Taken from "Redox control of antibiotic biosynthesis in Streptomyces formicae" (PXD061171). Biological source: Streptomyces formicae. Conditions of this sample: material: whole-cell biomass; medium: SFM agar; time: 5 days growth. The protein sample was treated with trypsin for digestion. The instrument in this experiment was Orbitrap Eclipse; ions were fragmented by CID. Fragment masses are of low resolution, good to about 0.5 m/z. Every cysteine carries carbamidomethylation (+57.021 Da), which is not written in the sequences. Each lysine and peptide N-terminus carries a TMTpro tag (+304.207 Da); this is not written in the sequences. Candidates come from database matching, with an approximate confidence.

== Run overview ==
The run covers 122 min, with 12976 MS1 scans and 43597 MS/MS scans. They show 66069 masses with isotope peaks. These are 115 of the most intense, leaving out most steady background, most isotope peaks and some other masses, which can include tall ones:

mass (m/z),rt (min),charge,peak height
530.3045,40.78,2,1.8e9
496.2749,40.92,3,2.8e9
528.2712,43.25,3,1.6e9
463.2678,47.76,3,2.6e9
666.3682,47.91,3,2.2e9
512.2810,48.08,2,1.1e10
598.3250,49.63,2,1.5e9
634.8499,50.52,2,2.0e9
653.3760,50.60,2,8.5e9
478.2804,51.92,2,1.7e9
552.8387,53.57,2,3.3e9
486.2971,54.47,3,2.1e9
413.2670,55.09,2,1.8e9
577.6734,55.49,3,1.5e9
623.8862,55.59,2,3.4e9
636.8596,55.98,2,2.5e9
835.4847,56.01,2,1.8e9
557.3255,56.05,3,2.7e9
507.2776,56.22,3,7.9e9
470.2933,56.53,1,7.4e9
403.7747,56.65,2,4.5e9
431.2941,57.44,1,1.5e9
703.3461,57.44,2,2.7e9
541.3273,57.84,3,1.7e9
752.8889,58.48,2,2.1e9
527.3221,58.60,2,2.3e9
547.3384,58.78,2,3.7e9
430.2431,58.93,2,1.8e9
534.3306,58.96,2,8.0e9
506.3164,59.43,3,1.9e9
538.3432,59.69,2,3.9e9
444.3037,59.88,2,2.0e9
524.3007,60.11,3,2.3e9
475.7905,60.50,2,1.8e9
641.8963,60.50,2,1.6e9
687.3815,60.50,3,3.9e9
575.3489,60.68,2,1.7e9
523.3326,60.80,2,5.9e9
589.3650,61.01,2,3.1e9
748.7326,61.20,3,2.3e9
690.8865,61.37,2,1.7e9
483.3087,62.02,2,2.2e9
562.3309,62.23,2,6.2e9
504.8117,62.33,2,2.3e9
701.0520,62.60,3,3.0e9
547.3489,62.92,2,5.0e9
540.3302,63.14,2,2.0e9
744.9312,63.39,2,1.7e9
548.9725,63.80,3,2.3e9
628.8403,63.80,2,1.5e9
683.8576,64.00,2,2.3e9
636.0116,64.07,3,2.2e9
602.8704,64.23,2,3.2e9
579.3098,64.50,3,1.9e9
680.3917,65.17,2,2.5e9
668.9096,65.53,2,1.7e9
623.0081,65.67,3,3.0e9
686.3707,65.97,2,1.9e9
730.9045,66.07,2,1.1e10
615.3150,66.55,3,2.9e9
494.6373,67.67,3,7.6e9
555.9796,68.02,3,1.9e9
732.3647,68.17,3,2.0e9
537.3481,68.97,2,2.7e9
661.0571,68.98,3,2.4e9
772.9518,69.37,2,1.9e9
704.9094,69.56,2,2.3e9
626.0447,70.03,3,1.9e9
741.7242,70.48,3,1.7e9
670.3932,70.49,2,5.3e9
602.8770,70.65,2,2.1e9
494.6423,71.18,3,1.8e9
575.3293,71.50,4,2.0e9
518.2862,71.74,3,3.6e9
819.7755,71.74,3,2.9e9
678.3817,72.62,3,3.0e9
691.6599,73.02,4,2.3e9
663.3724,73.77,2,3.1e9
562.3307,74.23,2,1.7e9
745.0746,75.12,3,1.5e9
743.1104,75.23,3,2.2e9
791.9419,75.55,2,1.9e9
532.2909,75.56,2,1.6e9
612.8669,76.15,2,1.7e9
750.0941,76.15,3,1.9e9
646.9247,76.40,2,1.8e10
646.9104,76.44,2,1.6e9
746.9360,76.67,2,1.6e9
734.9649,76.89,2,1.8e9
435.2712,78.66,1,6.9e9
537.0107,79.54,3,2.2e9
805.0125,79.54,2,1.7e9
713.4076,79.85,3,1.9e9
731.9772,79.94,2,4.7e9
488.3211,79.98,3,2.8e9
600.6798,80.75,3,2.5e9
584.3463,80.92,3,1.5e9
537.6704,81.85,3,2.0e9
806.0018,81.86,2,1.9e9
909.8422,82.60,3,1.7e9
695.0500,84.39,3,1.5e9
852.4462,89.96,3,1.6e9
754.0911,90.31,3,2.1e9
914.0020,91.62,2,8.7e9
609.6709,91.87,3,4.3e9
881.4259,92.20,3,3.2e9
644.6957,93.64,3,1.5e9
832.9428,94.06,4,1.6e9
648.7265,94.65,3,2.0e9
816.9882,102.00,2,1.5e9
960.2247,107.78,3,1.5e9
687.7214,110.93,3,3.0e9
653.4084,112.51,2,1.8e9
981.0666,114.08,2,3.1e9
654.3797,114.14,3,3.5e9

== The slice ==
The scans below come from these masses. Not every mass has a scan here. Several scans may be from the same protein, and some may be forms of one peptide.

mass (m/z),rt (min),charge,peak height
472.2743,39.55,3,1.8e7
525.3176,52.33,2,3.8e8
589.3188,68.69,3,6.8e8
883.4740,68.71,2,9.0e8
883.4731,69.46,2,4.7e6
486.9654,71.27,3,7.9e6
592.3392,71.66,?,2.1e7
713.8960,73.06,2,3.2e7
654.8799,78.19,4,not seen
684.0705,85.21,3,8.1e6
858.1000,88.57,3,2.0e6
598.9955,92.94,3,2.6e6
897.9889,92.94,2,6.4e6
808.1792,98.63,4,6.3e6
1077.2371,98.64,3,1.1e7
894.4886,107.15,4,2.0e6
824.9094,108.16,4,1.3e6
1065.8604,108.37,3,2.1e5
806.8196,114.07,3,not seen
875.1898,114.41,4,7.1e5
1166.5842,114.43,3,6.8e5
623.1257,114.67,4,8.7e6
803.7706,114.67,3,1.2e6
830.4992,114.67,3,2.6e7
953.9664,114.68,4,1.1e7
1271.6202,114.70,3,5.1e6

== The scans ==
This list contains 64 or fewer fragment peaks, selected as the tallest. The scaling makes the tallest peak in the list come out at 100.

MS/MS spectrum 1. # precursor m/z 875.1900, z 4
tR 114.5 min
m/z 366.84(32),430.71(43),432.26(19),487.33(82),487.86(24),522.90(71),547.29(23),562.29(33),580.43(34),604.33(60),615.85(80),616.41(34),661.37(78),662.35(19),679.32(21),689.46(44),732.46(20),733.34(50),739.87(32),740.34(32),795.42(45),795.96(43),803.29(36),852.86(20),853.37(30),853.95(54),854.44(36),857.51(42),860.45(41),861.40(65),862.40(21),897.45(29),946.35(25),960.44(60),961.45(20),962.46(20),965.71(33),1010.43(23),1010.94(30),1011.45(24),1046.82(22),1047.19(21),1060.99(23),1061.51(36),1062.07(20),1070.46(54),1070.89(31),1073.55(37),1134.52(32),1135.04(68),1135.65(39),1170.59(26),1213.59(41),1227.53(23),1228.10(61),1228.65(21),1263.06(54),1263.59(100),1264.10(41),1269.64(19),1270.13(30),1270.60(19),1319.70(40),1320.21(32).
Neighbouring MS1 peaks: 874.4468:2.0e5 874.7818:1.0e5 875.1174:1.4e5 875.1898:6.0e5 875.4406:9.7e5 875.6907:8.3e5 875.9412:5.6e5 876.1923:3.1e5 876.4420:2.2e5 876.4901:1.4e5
Putative peptide: DAAVAQLADAFTEVSFEAGQVIVQEGDAADR
Conf.: almost certain
Assignments:
ion	m/z
y4	432.26
y5	547.29
b3	562.29
y6	604.33
b4	661.37
b4 iso1	662.35
y13 2+	679.32
b5	732.46
y7	733.34
y16 2+	853.37
b6	860.45
y8	861.40
y8 iso1	862.40
b15 2+	897.45
y18 2+	946.35
y9	960.44
y9 iso1	961.45
y19 2+	1010.94
y20 2+	1060.99
y10	1073.55
y21 2+	1135.04
b21 2+	1213.59
y23 2+	1227.53
y24 2+	1263.59
b22 2+	1270.13

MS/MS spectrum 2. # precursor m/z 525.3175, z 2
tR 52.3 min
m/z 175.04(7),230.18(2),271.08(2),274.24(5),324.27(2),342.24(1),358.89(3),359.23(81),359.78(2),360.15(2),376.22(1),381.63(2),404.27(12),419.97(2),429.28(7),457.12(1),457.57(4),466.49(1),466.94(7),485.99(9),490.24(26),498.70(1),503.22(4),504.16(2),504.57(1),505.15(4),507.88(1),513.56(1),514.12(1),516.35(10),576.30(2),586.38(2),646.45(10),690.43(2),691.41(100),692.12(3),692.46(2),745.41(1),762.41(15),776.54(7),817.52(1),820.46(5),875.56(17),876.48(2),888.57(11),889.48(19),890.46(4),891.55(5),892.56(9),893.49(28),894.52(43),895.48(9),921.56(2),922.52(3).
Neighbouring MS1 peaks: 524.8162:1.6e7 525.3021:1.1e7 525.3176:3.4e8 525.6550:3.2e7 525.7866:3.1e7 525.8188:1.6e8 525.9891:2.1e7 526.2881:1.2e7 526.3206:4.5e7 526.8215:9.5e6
Putative peptide: VTADALR
Conf.: highly likely
Assignments:
ion	m/z
y1	175.04
y3	359.23
b1	404.27
p-H2O 2+	516.35
y6	646.45
b4	691.41
b5	762.41
b6	875.56
b6 iso1	876.48

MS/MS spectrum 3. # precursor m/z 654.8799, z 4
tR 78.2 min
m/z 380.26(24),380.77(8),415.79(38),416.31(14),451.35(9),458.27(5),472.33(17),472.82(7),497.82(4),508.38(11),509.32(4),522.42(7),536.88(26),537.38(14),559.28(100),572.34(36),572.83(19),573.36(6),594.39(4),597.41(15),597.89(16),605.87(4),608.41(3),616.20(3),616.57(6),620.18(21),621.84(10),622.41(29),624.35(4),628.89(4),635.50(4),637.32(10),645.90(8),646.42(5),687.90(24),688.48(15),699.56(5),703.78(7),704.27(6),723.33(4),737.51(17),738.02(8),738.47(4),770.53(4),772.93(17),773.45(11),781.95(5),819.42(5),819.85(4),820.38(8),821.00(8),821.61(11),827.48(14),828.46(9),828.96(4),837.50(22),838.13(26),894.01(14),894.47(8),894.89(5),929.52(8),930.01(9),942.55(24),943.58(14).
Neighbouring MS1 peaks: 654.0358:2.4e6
Putative peptide: FGLHAIEAVKDGDFGK
Conf.: almost certain
Assignments:
ion	m/z
b4 2+	380.26
b5 2+	415.79
y1	451.35
y2	508.38
b7 2+	536.88
b8 2+	572.34
a3	594.39
b9 2+	621.84
b3	622.41
y7 2+	687.90
y8 2+	737.51
y4	770.53
y9 2+	772.93
y5	827.48
y5 iso1	828.46
y10 2+	837.50
y11 2+	894.01
y12 2+	930.01
y6	942.55

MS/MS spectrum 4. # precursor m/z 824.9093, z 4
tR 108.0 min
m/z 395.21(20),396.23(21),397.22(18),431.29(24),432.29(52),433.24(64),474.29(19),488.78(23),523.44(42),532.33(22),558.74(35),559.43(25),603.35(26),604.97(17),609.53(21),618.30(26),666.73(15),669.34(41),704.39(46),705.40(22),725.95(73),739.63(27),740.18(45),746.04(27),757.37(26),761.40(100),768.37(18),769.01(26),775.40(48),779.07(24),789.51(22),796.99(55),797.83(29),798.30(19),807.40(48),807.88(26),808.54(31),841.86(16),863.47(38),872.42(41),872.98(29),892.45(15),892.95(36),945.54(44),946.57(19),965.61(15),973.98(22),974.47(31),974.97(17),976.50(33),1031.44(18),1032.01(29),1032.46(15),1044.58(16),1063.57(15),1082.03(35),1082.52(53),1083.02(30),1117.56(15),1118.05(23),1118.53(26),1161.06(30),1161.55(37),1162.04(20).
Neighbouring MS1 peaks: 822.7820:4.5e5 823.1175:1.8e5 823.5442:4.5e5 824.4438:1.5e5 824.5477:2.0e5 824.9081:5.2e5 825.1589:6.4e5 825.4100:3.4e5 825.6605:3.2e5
Putative peptide: TIDNDLSATDYTFGFDTAVGIATEAIDR
Conf.: almost certain
Assignments:
ion	m/z
y4	474.29
y5	603.35
y6	704.39
y6 iso1	705.40
y14 2+	740.18
y7-H2O or b11 2+	757.37
y15 2+	768.37
y7	775.40
y16 2+	841.86
b5	863.47
y17 2+	892.95
y9	945.54
y9 iso1	946.57
y18 2+	973.98
b6	976.50
y19 2+	1031.44
y10	1044.58
b7	1063.57
y20 2+	1082.03
y21 2+ or b8-NH3	1117.56
y22 2+	1161.55

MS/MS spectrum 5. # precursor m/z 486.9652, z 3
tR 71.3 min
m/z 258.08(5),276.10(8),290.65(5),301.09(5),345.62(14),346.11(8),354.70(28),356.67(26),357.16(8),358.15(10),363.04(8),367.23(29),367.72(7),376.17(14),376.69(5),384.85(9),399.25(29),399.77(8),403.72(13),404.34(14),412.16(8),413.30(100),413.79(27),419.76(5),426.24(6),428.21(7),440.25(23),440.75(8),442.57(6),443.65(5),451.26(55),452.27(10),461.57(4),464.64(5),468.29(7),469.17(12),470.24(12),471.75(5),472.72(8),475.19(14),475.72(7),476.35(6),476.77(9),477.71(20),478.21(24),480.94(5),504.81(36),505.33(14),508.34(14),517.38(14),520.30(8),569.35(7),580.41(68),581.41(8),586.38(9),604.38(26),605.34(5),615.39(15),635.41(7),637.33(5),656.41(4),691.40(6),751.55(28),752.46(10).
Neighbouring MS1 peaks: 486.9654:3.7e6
Putative peptide: VISFQEK
Conf.: almost certain
Assignments:
ion	m/z
y3 2+	354.70
b1	404.34
b5 2+	440.25
y1	451.26
y1 iso1	452.27
y5 2+	471.75
b6 2+	504.81
b2	517.38
y2	580.41
y2 iso1	581.41
b3-H2O	586.38
b3	604.38
b3 iso1	605.34
y3-NH3	691.40
b4	751.55
b4 iso1	752.46

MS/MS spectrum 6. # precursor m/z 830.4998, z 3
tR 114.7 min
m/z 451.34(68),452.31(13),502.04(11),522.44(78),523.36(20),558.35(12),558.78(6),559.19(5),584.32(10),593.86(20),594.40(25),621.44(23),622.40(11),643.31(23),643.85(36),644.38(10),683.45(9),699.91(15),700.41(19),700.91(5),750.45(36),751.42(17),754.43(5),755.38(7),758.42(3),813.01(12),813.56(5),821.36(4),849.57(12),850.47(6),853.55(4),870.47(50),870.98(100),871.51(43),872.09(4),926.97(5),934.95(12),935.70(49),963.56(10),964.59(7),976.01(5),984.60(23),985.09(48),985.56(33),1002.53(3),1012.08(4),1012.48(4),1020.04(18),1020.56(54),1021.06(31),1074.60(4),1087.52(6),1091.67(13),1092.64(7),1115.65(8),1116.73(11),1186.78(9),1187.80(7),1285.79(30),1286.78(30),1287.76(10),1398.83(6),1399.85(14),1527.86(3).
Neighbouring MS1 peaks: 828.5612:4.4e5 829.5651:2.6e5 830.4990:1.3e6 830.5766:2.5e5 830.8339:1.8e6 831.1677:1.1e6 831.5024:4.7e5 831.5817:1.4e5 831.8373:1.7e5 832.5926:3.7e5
Putative peptide: AVLVEDAIAVLQNVEVAK
Conf.: almost certain
Assignments:
ion	m/z
y1	451.34
y1 iso1	452.31
b7 2+	502.04
y2	522.44
y2 iso1	523.36
b8 2+	558.35
b9 2+	593.86
y3	621.44
y3 iso1	622.40
b10 2+	643.85
b11 2+	700.41
y4	750.45
y4 iso1	751.42
y5	849.57
y5 iso1	850.47
b14 2+	870.98
b15 2+	934.95
y6	963.56
y6 iso1	964.59
b7-H2O or b16 2+	984.60
b7	1002.53
b17 2+	1020.56
y7-NH3	1074.60
y7	1091.67
y7 iso1	1092.64
b8	1115.65
b9	1186.78
b10	1285.79
b11	1398.83

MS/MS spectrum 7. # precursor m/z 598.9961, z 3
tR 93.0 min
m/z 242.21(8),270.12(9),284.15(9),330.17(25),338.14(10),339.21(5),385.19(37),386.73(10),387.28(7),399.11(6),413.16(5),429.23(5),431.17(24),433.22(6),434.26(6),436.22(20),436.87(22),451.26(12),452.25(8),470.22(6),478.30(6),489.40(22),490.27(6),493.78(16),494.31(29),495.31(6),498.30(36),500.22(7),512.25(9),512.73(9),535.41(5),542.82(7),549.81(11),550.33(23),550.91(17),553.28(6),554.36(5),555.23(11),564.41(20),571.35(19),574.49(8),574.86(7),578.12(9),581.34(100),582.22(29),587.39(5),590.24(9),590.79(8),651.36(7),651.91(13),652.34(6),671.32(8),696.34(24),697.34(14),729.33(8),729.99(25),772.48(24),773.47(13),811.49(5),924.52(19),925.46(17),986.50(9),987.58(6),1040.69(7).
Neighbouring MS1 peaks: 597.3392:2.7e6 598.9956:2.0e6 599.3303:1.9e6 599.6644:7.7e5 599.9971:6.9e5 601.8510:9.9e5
Putative peptide: ALPWVDLDSGVYR
Conf.: almost certain
Assignments:
ion	m/z
y2	338.14
b2	489.40
b2 iso1	490.27
b6 2+	493.78
y4	494.31
y4 iso1	495.31
y9 2+	512.73
b7 2+	550.33
y5	581.34
y5 iso1	582.22
b9 2+	651.36
y6	696.34
y6 iso1	697.34
b11 2+	729.33
b4	772.48
b4 iso1	773.47
y8	924.52
b6	986.50
b6 iso1	987.58

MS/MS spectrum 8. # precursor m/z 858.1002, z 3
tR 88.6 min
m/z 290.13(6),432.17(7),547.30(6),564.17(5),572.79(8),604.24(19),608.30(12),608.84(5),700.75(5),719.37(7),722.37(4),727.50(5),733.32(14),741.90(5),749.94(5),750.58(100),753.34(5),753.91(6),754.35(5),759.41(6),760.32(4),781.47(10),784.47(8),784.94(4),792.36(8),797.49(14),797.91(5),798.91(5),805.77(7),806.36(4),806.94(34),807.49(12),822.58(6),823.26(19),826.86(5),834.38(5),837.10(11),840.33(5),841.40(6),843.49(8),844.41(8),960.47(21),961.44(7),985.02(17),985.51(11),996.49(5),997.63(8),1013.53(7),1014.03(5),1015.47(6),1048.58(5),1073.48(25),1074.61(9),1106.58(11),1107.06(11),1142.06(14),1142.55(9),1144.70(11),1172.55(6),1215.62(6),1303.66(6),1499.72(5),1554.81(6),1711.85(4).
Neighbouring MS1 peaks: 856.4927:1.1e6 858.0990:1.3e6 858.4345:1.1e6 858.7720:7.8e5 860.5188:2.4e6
Against scan 1, this peptide measures about 925.45 Da lighter. The peaks in common include scan 1's y4, y5, y6, y7, y9 and y10. Moved by the same mass, divided by the ion's charge: that scan's b21 2+ to 750.58 (b11 2+ here), b22 2+ to 806.94 (b12 2+ here).
Putative peptide: FTEVSFEAGQVIVQEGDAADR
Conf.: almost certain
Assignments:
ion	m/z
y2	290.13
y4	432.17
y5	547.30
y6	604.24
b8 2+	608.30
y7	733.32
b11 2+	750.58
b4	781.47
b12-H2O 2+	797.91
b12 2+	806.94
y9	960.47
y9 iso1	961.44
b15 2+	985.02
b6-H2O	997.63
b16 2+	1013.53
b6	1015.47
y10	1073.48
y10 iso1	1074.61
b18 2+	1106.58
b19 2+	1142.06
b7	1144.70
y11	1172.55
b8	1215.62
b11	1499.72
b13	1711.85

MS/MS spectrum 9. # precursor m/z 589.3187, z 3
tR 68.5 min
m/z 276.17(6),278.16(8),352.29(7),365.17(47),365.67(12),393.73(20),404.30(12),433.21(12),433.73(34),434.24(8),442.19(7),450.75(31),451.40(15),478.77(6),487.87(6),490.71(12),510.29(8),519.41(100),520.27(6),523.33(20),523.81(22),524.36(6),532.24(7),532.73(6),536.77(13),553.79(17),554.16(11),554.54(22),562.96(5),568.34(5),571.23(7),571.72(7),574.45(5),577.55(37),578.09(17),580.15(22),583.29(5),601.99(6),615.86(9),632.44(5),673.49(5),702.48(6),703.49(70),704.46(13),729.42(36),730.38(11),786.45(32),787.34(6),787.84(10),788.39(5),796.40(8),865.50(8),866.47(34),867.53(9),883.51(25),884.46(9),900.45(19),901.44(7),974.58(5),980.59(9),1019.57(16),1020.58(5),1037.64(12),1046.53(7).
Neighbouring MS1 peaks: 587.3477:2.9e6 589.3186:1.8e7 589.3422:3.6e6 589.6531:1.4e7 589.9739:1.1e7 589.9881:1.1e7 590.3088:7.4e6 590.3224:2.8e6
Putative peptide: VADLYNGPIDQTR
Conf.: almost certain
Assignments:
ion	m/z
y2	276.17
y6 2+	365.17
y7 2+	393.73
y3 or b1	404.30
y8 2+	450.75
b6 2+	490.71
b7-H2O 2+	510.29
b7 2+ or y4	519.41
y9-H2O 2+	523.33
y9 2+	532.24
y5	632.44
b4	703.49
b4 iso1	704.46
y6	729.42
y6 iso1	730.38
y7	786.45
y7 iso1	787.34
b12 2+	796.40
b5	866.47
b5 iso1	867.53
y8-NH3	883.51
y8-NH3 iso1	884.46
y8	900.45
y8 iso1	901.44
b6	980.59
b7-H2O	1019.57
b7	1037.64
y9-NH3	1046.53

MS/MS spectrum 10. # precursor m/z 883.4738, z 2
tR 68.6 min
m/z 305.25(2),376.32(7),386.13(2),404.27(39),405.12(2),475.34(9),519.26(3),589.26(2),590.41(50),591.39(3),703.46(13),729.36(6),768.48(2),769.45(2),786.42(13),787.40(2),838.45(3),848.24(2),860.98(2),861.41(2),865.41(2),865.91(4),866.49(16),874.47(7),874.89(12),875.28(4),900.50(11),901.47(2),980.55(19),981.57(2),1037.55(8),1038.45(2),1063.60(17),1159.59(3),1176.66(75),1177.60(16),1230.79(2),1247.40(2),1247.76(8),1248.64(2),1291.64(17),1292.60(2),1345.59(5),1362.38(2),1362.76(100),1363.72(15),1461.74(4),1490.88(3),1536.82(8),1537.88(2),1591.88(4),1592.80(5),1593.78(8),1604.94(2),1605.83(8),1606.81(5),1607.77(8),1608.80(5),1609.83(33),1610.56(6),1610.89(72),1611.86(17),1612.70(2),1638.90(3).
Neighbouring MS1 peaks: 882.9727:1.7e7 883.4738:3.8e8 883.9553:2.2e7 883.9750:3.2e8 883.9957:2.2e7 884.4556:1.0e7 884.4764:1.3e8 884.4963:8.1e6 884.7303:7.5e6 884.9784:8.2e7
Same neutral mass as scan 9, in a different charge state and at about the same time. Recurring here: that scan's b4, b5, b6, b7, y6, y7 and y8.
Putative peptide: VADLYNGPIDQTR
Conf.: almost certain
Assignments:
ion	m/z
a1	376.32
y3 or b1	404.27
b2	475.34
y4	519.26
b3	590.41
b3 iso1	591.39
b4	703.46
y6	729.36
y7-H2O	768.48
y7	786.42
y7 iso1	787.40
a5	838.45
b5	866.49
p-H2O 2+	874.47
y8	900.50
y8 iso1	901.47
b6	980.55
b6 iso1	981.57
b7	1037.55
b7 iso1	1038.45
y9	1063.60
y10-NH3	1159.59
y10	1176.66
y10 iso1	1177.60
b9-NH3	1230.79
b9	1247.76
b9 iso1	1248.64
y11	1291.64
y11 iso1	1292.60
y12 or b10	1362.76
b11	1490.88
b12	1591.88
b12 iso1	1592.80

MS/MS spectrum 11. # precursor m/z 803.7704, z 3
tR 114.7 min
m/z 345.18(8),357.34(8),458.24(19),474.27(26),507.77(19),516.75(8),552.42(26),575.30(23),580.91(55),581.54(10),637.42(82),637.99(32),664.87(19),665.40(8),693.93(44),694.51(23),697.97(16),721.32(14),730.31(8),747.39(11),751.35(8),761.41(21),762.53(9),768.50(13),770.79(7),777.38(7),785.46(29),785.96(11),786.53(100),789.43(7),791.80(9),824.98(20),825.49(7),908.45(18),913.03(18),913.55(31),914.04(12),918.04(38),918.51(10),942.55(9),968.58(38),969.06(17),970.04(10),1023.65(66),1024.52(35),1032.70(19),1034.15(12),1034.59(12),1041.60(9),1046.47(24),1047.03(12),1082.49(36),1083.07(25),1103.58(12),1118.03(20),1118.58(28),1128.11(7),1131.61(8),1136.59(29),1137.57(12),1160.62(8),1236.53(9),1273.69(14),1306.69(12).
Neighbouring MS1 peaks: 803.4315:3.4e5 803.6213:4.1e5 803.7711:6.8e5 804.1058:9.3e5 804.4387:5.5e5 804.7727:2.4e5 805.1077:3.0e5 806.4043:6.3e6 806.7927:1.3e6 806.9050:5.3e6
Putative peptide: LVEGETVAGILDFWTEVAR
Conf.: almost certain
Assignments:
ion	m/z
y3	345.18
y4	474.27
y5	575.30
b9 2+	580.91
b10 2+	637.42
b11 2+	693.93
b12 2+	751.35
y6	761.41
y6 iso1	762.53
y14 2+	789.43
b13 2+	824.98
y7	908.45
b14 2+	918.04
b15 2+	968.58
y8	1023.65
y8 iso1	1024.52
b7	1032.70
b17 2+	1082.49
b8	1103.58
b18 2+	1118.03
y9	1136.59
y9 iso1	1137.57
b9	1160.62
b10	1273.69
y11	1306.69

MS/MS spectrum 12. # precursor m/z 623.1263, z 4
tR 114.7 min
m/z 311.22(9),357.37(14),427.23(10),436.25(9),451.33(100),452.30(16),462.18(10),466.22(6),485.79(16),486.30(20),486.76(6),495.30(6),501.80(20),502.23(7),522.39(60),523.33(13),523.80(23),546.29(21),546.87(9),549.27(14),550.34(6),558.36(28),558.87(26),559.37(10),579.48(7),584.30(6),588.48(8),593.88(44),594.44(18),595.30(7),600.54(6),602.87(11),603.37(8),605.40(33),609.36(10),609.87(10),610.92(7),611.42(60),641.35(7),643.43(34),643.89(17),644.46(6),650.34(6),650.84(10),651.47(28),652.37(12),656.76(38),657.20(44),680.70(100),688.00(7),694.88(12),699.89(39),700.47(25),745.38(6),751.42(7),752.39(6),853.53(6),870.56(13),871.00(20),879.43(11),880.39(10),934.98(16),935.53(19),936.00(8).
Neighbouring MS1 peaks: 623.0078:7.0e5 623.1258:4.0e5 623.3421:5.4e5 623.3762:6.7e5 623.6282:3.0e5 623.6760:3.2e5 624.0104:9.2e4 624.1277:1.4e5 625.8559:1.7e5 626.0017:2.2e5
Same neutral mass as scan 6, at another charge and at about the same time. Recurring here: scan 6's b9 2+, b10 2+, b14 2+, b15 2+, y1 and y2.
Putative peptide: AVLVEDAIAVLQNVEVAK
Conf.: highly likely
Assignments:
ion	m/z
y3 2+	311.22
y1	451.33
y1 iso1	452.30
y2	522.39
y2 iso1	523.33
y7 2+	546.29
b3	588.48
b9 2+	593.88
y8 2+	602.87
b10 2+	643.43
y10 2+	688.00
b11 2+	699.89
b14 2+	870.56
b15 2+	934.98

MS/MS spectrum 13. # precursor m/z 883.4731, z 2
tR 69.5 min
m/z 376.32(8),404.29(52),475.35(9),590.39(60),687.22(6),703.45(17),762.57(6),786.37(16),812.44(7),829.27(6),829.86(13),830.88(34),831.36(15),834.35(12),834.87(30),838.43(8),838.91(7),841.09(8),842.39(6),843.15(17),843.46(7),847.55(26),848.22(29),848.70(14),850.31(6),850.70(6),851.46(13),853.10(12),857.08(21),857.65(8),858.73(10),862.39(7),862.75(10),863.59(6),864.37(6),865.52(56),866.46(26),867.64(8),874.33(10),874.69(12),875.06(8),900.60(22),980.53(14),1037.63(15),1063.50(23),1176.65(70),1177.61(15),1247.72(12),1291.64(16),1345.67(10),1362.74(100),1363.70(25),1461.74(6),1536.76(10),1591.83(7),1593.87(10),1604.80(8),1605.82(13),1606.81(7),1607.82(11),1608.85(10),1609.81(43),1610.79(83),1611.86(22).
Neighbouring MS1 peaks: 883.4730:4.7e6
Same precursor as scan 10. The peaks in common include scan 10's b7, b9, b12, y7, y8, y9, y10 and y11.
Putative peptide: VADLYNGPIDQTR
Conf.: almost certain
Assignments:
ion	m/z
a1	376.32
y3 or b1	404.29
b2	475.35
b3	590.39
b4	703.45
y7	786.37
a5	838.43
p-H2O 2+	874.69
y8	900.60
b6	980.53
b7	1037.63
y9	1063.50
y10	1176.65
y10 iso1	1177.61
b9	1247.72
y11	1291.64
b10-NH3 or y12-NH3	1345.67
y12 or b10	1362.74
b12	1591.83

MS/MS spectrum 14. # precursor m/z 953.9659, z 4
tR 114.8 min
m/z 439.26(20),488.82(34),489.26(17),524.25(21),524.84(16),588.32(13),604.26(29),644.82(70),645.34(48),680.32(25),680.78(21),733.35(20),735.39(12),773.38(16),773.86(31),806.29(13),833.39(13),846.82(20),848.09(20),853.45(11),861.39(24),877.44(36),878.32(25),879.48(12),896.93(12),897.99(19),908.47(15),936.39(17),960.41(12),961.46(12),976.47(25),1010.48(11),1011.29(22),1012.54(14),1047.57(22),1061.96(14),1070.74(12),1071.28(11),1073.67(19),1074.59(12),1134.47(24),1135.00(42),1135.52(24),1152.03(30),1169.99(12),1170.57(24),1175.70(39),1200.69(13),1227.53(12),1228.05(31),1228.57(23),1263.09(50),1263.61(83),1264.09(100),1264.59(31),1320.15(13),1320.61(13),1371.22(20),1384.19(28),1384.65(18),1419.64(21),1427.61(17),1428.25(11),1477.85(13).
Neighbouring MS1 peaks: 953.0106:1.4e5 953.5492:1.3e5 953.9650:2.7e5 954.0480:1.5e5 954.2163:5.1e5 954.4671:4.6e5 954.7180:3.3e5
Relative to scan 1, this peptide measures about 315.10 Da heavier. Shared peaks include scan 1's y6, y7, y8, y9, y10, y19 2+, y21 2+ and y24 2+. Moved by the same mass: scan 1's b3 to 877.44 (b6 here), b4 to 976.47 (b7 here), b5 to 1047.57 (b8 here), b6 to 1175.70 (b9 here).
Putative peptide: EADDAAVAQLADAFTEVSFEAGQVIVQEGDAADR
Conf.: almost certain
Assignments:
ion	m/z
b7 2+	488.82
y6	604.26
b10 2+	644.82
y7	733.35
b4	735.39
b5	806.29
y8	861.39
b6	877.44
b6 iso1	878.32
y17 2+	896.93
y9	960.41
b7	976.47
y19 2+	1010.48
b8	1047.57
y10	1073.67
y10 iso1	1074.59
y21 2+	1135.00
y22 2+	1169.99
b9	1175.70
y23 2+	1228.05
b21 2+	1228.57
y24 2+	1263.09

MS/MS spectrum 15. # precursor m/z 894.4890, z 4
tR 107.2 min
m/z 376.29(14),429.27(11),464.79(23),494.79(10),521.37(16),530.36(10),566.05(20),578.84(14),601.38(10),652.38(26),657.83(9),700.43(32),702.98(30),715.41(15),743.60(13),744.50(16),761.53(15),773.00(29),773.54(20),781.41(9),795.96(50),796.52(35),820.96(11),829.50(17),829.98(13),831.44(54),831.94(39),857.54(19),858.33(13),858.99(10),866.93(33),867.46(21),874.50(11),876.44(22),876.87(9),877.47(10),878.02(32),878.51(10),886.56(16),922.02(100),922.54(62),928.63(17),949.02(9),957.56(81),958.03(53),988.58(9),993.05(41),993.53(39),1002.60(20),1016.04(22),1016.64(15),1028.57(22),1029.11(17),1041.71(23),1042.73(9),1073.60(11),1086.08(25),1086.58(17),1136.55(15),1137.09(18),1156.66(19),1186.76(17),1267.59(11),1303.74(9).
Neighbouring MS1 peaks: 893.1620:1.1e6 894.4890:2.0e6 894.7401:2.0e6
Putative peptide: APVDGLALDFTDAAAANLDDLAAAGGLPGKR
Conf.: almost certain
Assignments:
ion	m/z
b1	376.29
y7 2+	494.79
y8 2+	530.36
y9 2+	566.05
y10 2+	601.38
y12 2+	715.41
b5 or y4-NH3	744.50
y4	761.53
y13 2+	773.00
y14 2+ or a6	829.50
b6	857.54
b15 2+	866.93
y5	874.50
y15 2+	886.56
y16 2+	922.02
b7	928.63
y17 2+	957.56
y7	988.58
y18 2+	993.05
b18 2+	1016.04
y19 2+	1028.57
b8	1041.71
b8 iso1	1042.73
b19 2+	1073.60
y20 2+	1086.08
y21 2+	1137.09
b9	1156.66
y23 2+	1267.59
b10	1303.74

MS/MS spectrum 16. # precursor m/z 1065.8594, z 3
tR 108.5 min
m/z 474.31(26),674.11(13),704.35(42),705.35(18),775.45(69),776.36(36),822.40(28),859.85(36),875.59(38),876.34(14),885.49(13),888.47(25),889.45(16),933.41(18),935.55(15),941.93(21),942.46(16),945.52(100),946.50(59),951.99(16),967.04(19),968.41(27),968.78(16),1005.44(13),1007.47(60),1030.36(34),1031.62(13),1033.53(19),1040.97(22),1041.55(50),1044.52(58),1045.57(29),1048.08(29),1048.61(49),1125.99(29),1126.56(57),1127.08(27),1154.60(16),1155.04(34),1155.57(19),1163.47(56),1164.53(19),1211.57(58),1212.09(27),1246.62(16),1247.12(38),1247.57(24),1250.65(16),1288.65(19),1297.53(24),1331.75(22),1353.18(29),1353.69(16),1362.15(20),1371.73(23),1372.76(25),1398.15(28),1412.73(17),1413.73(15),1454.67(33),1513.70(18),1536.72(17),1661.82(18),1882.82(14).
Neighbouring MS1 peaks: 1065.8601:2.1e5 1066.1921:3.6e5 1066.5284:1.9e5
Compared with scan 4, this peptide measures about 101.05 Da lighter. Recurring here: that scan's y4, y6, y7, y9, y10 and y19 2+. Shifted by that mass: that scan's b6 to 875.59 (b5 here).
Putative peptide: IDNDLSATDYTFGFDTAVGIATEAIDR
Conf.: highly likely
Assignments:
ion	m/z
y4	474.31
y6	704.35
y6 iso1	705.35
y7	775.45
y7 iso1	776.36
b13 2+	859.85
b5	875.59
y8	888.47
y8 iso1	889.45
b14 2+	933.41
y9	945.52
y9 iso1	946.50
y19 2+	1031.62
b7	1033.53
b16 2+	1040.97
y10	1044.52
y10 iso1	1045.57
b18 2+	1125.99
b19 2+	1155.04
b20 2+	1211.57
b21 2+	1246.62
b22 2+	1297.53
y13	1331.75
b23 2+	1362.15
b10	1412.73
b10 iso1	1413.73
b11	1513.70

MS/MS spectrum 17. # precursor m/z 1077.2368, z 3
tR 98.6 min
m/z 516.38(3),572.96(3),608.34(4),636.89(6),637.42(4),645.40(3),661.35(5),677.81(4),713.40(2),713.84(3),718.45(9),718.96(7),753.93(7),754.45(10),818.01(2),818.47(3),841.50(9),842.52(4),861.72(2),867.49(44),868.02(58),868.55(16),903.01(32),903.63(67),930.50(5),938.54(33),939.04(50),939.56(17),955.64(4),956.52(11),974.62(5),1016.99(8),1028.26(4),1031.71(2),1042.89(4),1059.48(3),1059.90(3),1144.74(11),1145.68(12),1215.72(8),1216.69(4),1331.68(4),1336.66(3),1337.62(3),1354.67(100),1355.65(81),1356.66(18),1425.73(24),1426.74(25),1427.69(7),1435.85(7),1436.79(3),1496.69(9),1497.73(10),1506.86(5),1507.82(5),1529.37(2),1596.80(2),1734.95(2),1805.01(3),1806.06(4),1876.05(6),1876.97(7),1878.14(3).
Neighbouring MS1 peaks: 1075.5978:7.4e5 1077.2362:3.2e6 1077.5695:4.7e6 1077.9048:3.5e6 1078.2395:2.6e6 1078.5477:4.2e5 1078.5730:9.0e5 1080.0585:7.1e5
Putative peptide: SAGVEILGIAGYAQVAAPGDDEPVLDEIR
Conf.: highly likely
Assignments:
ion	m/z
y5	645.40
y12 2+	677.81
y13 2+	713.40
b12 2+	718.45
b14 2+	818.01
y7	841.50
y7 iso1	842.52
b15 2+	867.49
b16 2+	903.01
b17 2+	938.54
b7-H2O	956.52
b7	974.62
b8	1031.71
b9	1144.74
b10	1215.72
b10 iso1	1216.69
y12-H2O	1336.66
y12	1354.67
y12 iso1	1355.65
y13	1425.73
y13 iso1	1426.74
b12	1435.85
b12 iso1	1436.79
y14	1496.69
y14 iso1	1497.73
b13	1506.86
b13 iso1	1507.82
b16	1805.01
b16 iso1	1806.06
b17	1876.05
b17 iso1	1876.97

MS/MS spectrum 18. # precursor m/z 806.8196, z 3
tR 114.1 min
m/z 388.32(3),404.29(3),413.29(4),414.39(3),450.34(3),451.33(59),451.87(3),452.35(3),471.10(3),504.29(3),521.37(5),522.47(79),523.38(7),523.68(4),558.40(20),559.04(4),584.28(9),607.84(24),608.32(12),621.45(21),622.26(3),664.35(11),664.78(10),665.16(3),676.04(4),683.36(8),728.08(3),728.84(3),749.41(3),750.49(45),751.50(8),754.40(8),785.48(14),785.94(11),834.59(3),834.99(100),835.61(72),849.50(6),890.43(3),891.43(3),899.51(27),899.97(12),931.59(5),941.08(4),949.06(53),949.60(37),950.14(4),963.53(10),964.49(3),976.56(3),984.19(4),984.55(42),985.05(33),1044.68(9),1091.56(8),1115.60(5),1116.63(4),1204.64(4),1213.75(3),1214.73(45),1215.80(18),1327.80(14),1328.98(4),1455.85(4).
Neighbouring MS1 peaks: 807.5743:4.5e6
Compared with scan 12, this peptide measures about 71.04 Da lighter. Recurring here: scan 12's y1 and y2. Moved by the same mass, divided by the ion's charge: that scan's b9 2+ to 558.40 (b8 2+ here), b10 2+ to 607.84 (b9 2+ here), b11 2+ to 664.35 (b10 2+ here), b14 2+ to 834.99 (b13 2+ here), b15 2+ to 899.51 (b14 2+ here).
Putative peptide: VLVEDAIAVLQNVEVAK
Conf.: almost certain
Assignments:
ion	m/z
b1	404.29
y1	451.33
y2-H2O	504.29
y2	522.47
y2 iso1	523.38
b8 2+	558.40
b9 2+	607.84
y3	621.45
y3 iso1	622.26
b10 2+	664.35
y4	750.49
y4 iso1	751.50
b12 2+	785.48
b13 2+	834.99
y5	849.50
b14 2+	899.51
b6	931.59
b15 2+	949.06
y6	963.53
y6 iso1	964.49
b16 2+	984.55
b7	1044.68
y7	1091.56
b8	1115.60
b8 iso1	1116.63
y8	1204.64
b9	1214.73
b9 iso1	1215.80
b10	1327.80
b10 iso1	1328.98
b11	1455.85

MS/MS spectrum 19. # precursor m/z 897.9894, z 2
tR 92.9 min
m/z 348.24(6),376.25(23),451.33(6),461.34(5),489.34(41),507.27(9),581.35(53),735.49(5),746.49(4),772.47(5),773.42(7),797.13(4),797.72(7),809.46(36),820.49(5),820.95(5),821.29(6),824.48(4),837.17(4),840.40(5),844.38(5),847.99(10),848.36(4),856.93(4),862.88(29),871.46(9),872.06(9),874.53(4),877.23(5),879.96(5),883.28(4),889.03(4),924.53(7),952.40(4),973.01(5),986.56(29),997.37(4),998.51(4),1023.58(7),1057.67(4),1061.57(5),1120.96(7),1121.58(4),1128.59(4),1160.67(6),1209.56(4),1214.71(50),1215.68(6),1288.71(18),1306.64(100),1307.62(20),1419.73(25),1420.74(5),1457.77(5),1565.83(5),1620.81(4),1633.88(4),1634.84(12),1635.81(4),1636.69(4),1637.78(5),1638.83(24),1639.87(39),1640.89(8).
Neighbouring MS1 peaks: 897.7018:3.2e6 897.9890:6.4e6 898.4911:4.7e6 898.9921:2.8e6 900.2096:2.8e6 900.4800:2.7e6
The same neutral mass as scan 7, in a different charge state and at about the same time. The peaks in common include scan 7's b2, b4, b6, y5 and y8.
Putative peptide: ALPWVDLDSGVYR
Conf.: almost certain
Assignments:
ion	m/z
a1	348.24
b1	376.25
a2	461.34
b2	489.34
y5	581.35
b4	772.47
y7	809.46
b5	871.46
p-H2O 2+	889.03
y8	924.53
b6	986.56
y9	1023.58
y10	1209.56
b8	1214.71
b8 iso1	1215.68
y11-H2O	1288.71
y11	1306.64
y11 iso1	1307.62
y12	1419.73
y12 iso1	1420.74
b11	1457.77
b12	1620.81

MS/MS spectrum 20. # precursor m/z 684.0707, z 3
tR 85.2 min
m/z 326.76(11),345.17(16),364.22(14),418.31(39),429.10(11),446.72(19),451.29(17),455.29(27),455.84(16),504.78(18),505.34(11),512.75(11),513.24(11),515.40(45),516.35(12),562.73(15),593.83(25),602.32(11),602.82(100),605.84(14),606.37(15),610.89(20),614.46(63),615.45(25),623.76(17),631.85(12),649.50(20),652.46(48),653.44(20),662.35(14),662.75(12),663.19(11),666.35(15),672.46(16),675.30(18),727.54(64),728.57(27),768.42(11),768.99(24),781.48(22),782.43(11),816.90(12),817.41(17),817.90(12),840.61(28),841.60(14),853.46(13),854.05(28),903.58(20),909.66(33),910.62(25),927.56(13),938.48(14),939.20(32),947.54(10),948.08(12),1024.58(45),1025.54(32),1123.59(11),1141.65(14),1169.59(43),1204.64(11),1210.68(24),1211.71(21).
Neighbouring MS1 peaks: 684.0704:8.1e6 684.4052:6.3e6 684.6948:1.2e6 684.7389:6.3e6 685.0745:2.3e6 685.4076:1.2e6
Putative peptide: IPVLISVDQEHGIVAR
Conf.: almost certain
Assignments:
ion	m/z
y6 2+	326.76
y3	345.17
b1	418.31
y8 2+	455.29
y9 2+ or y14 3+	512.75
y5 or b2	515.40
y11 2+	605.84
b3	614.46
b3 iso1	615.45
y6	652.46
y6 iso1	653.44
y12 2+	662.35
b4	727.54
b4 iso1	728.57
y14 2+ or b11 2+	768.42
y7	781.48
y7 iso1	782.43
b5	840.61
b5 iso1	841.60
b13 2+	853.46
y8 or b6-H2O	909.66
y9	1024.58
y9 iso1	1025.54
y10	1123.59
y11	1210.68
y11 iso1	1211.71

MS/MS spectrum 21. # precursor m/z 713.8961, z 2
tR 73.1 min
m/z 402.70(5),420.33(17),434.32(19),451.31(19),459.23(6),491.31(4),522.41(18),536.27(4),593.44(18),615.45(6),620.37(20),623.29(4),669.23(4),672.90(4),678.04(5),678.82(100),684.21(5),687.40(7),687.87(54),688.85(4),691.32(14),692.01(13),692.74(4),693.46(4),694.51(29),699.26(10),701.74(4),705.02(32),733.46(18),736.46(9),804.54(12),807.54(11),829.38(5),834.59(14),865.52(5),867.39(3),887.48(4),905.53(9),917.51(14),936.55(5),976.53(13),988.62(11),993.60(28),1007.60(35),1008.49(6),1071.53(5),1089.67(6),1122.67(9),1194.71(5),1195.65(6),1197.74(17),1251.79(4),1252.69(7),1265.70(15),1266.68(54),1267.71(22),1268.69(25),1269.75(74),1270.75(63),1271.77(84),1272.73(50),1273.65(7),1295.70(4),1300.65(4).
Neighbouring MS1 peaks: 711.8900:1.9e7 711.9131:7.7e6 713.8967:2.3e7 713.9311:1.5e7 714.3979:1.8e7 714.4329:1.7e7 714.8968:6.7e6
Putative peptide: DAAELIATYR
Conf.: highly likely
Assignments:
ion	m/z
b1	420.33
b2	491.31
y5	623.29
b4	691.32
p-H2O 2+	705.02
y6	736.46
b5	804.54
y7	865.52
b6	917.51
y8	936.55
b7	988.62
y9	1007.60
y9 iso1	1008.49
b8-H2O	1071.53
b8	1089.67
b9	1252.69

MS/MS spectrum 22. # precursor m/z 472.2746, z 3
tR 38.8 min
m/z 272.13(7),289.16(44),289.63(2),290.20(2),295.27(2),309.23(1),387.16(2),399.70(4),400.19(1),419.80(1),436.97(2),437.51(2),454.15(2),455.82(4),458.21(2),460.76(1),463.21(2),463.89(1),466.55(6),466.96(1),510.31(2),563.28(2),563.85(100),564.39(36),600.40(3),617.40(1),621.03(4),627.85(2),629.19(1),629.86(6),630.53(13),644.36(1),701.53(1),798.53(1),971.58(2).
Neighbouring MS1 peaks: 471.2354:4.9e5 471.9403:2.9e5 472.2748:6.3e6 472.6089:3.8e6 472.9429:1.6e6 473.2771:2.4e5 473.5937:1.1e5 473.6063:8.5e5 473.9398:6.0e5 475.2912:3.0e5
Putative peptide: RGVPPVTDNR
Conf.: almost certain
Assignments:
ion	m/z
y2-NH3	272.13
y2	289.16
y7 2+	399.70
b6 2+	455.82
p-H2O 3+	466.55
b8 2+	563.85
b3-NH3	600.40
b9 2+	621.03

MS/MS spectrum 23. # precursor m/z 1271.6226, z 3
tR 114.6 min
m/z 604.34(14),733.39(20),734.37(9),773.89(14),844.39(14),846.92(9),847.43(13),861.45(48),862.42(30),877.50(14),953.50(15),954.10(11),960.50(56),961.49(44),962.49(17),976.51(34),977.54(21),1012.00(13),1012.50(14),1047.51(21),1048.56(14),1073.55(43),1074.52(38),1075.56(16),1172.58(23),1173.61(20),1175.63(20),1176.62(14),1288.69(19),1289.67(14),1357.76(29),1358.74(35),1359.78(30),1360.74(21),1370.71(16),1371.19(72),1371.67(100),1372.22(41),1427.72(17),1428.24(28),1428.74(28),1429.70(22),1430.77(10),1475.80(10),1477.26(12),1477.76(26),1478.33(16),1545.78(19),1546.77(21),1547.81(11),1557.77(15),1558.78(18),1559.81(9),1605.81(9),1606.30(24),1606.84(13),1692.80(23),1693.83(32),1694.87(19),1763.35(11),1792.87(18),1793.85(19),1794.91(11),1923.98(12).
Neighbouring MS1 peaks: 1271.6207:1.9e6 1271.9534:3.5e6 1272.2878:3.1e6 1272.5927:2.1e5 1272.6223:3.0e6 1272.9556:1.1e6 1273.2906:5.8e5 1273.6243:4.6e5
Same neutral mass as scan 14, at another charge and at about the same time. Shared peaks include scan 14's b7, b8, b9, y6, y7, y8, y9 and y10.
Putative peptide: EADDAAVAQLADAFTEVSFEAGQVIVQEGDAADR
Conf.: almost certain
Assignments:
ion	m/z
y6	604.34
y7	733.39
y7 iso1	734.37
y8-NH3	844.39
y8	861.45
y8 iso1	862.42
b6	877.50
y9	960.50
b7	976.51
b7 iso1	977.54
b17 2+	1012.00
b8	1047.51
b8 iso1	1048.56
y10	1073.55
y11	1172.58
y11 iso1	1173.61
b9	1175.63
b9 iso1	1176.62
b10	1288.69
b10 iso1	1289.67
y13	1357.76
b24 2+	1370.71
y14	1428.74
y14 iso1	1429.70
b13	1545.78
b13 iso1	1546.77
y15	1557.77
y15 iso1	1558.78
b14	1692.80

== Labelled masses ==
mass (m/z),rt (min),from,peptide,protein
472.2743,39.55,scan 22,RGVPPVTDNR,cAMP-binding proteins-catabolite gene activator and regulatory subunit of cAMP-dependent protein kinase (A0A291Q809)
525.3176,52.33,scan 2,VTADALR,metE
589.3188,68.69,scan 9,VADLYNGPIDQTR,cAMP-binding proteins-catabolite gene activator and regulatory subunit of cAMP-dependent protein kinase (A0A291Q809)
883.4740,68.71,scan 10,VADLYNGPIDQTR,cAMP-binding proteins-catabolite gene activator and regulatory subunit of cAMP-dependent protein kinase (A0A291Q809)
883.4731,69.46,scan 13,VADLYNGPIDQTR,cAMP-binding proteins-catabolite gene activator and regulatory subunit of cAMP-dependent protein kinase (A0A291Q809)
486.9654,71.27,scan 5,VISFQEK,metE
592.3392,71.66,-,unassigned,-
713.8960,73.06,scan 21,DAAELIATYR,beta-N-acetylhexosaminidase (A0A291Q883)
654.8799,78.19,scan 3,FGLHAIEAVKDGDFGK,pfp
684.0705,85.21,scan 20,IPVLISVDQEHGIVAR,beta-N-acetylhexosaminidase (A0A291Q883)
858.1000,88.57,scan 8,FTEVSFEAGQVIVQEGDAADR,cAMP-binding proteins-catabolite gene activator and regulatory subunit of cAMP-dependent protein kinase (A0A291Q809)
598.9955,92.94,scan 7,ALPWVDLDSGVYR,cAMP-binding proteins-catabolite gene activator and regulatory subunit of cAMP-dependent protein kinase (A0A291Q809)
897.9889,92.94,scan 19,ALPWVDLDSGVYR,cAMP-binding proteins-catabolite gene activator and regulatory subunit of cAMP-dependent protein kinase (A0A291Q809)
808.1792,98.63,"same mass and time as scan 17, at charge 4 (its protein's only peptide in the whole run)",SAGVEILGIAGYAQVAAPGDDEPVLDEIR,Xylose isomerase-like TIM barrel domain-containing protein (A0A291Q8N4) (rests on one peptide)
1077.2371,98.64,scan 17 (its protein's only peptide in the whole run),SAGVEILGIAGYAQVAAPGDDEPVLDEIR,Xylose isomerase-like TIM barrel domain-containing protein (A0A291Q8N4) (rests on one peptide)
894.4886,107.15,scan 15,APVDGLALDFTDAAAANLDDLAAAGGLPGKR,metE
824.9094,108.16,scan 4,TIDNDLSATDYTFGFDTAVGIATEAIDR,pfp
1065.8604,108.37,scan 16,IDNDLSATDYTFGFDTAVGIATEAIDR,pfp
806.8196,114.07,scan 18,VLVEDAIAVLQNVEVAK,cAMP-binding proteins-catabolite gene activator and regulatory subunit of cAMP-dependent protein kinase (A0A291Q809)
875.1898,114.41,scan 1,DAAVAQLADAFTEVSFEAGQVIVQEGDAADR,cAMP-binding proteins-catabolite gene activator and regulatory subunit of cAMP-dependent protein kinase (A0A291Q809)
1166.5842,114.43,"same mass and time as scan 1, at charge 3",DAAVAQLADAFTEVSFEAGQVIVQEGDAADR,cAMP-binding proteins-catabolite gene activator and regulatory subunit of cAMP-dependent protein kinase (A0A291Q809)
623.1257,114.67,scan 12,AVLVEDAIAVLQNVEVAK,cAMP-binding proteins-catabolite gene activator and regulatory subunit of cAMP-dependent protein kinase (A0A291Q809)
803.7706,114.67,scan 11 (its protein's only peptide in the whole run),LVEGETVAGILDFWTEVAR,DinB family protein (A0A291QD66) (rests on one peptide)
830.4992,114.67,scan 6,AVLVEDAIAVLQNVEVAK,cAMP-binding proteins-catabolite gene activator and regulatory subunit of cAMP-dependent protein kinase (A0A291Q809)
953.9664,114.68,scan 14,EADDAAVAQLADAFTEVSFEAGQVIVQEGDAADR,cAMP-binding proteins-catabolite gene activator and regulatory subunit of cAMP-dependent protein kinase (A0A291Q809)
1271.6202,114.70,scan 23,EADDAAVAQLADAFTEVSFEAGQVIVQEGDAADR,cAMP-binding proteins-catabolite gene activator and regulatory subunit of cAMP-dependent protein kinase (A0A291Q809)

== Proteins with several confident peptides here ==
- Scans 1, 6, 7, 8, 9, 10, 12, 13, 14, 18, 19, 22 and 23: 8 peptides of cAMP-binding proteins-catabolite gene activator and regulatory subunit of cAMP-dependent protein kinase (KY5_2744, A0A291Q809). These scans cover residues 36-48, 86-119, 254-266, 345-354 and 440-457 of its 462 residues.
- Scans 2, 5 and 15: 3 peptides of 5-methyltetrahydropteroyltriglutamate--homocysteine methyltransferase (metE, A0A291QLD3). These scans cover residues 38-44, 266-296 and 483-489 of its 772 residues.
- Scans 3, 4 and 16: 3 peptides of Pyrophosphate--fructose 6-phosphate 1-phosphotransferase (pfp, A0A291Q5P3). These scans cover residues 126-153 and 290-305 of its 342 residues.
- Scans 20 and 21: 2 peptides of beta-N-acetylhexosaminidase (KY5_2901, A0A291Q883). These scans cover residues 56-65 and 102-117 of its 613 residues.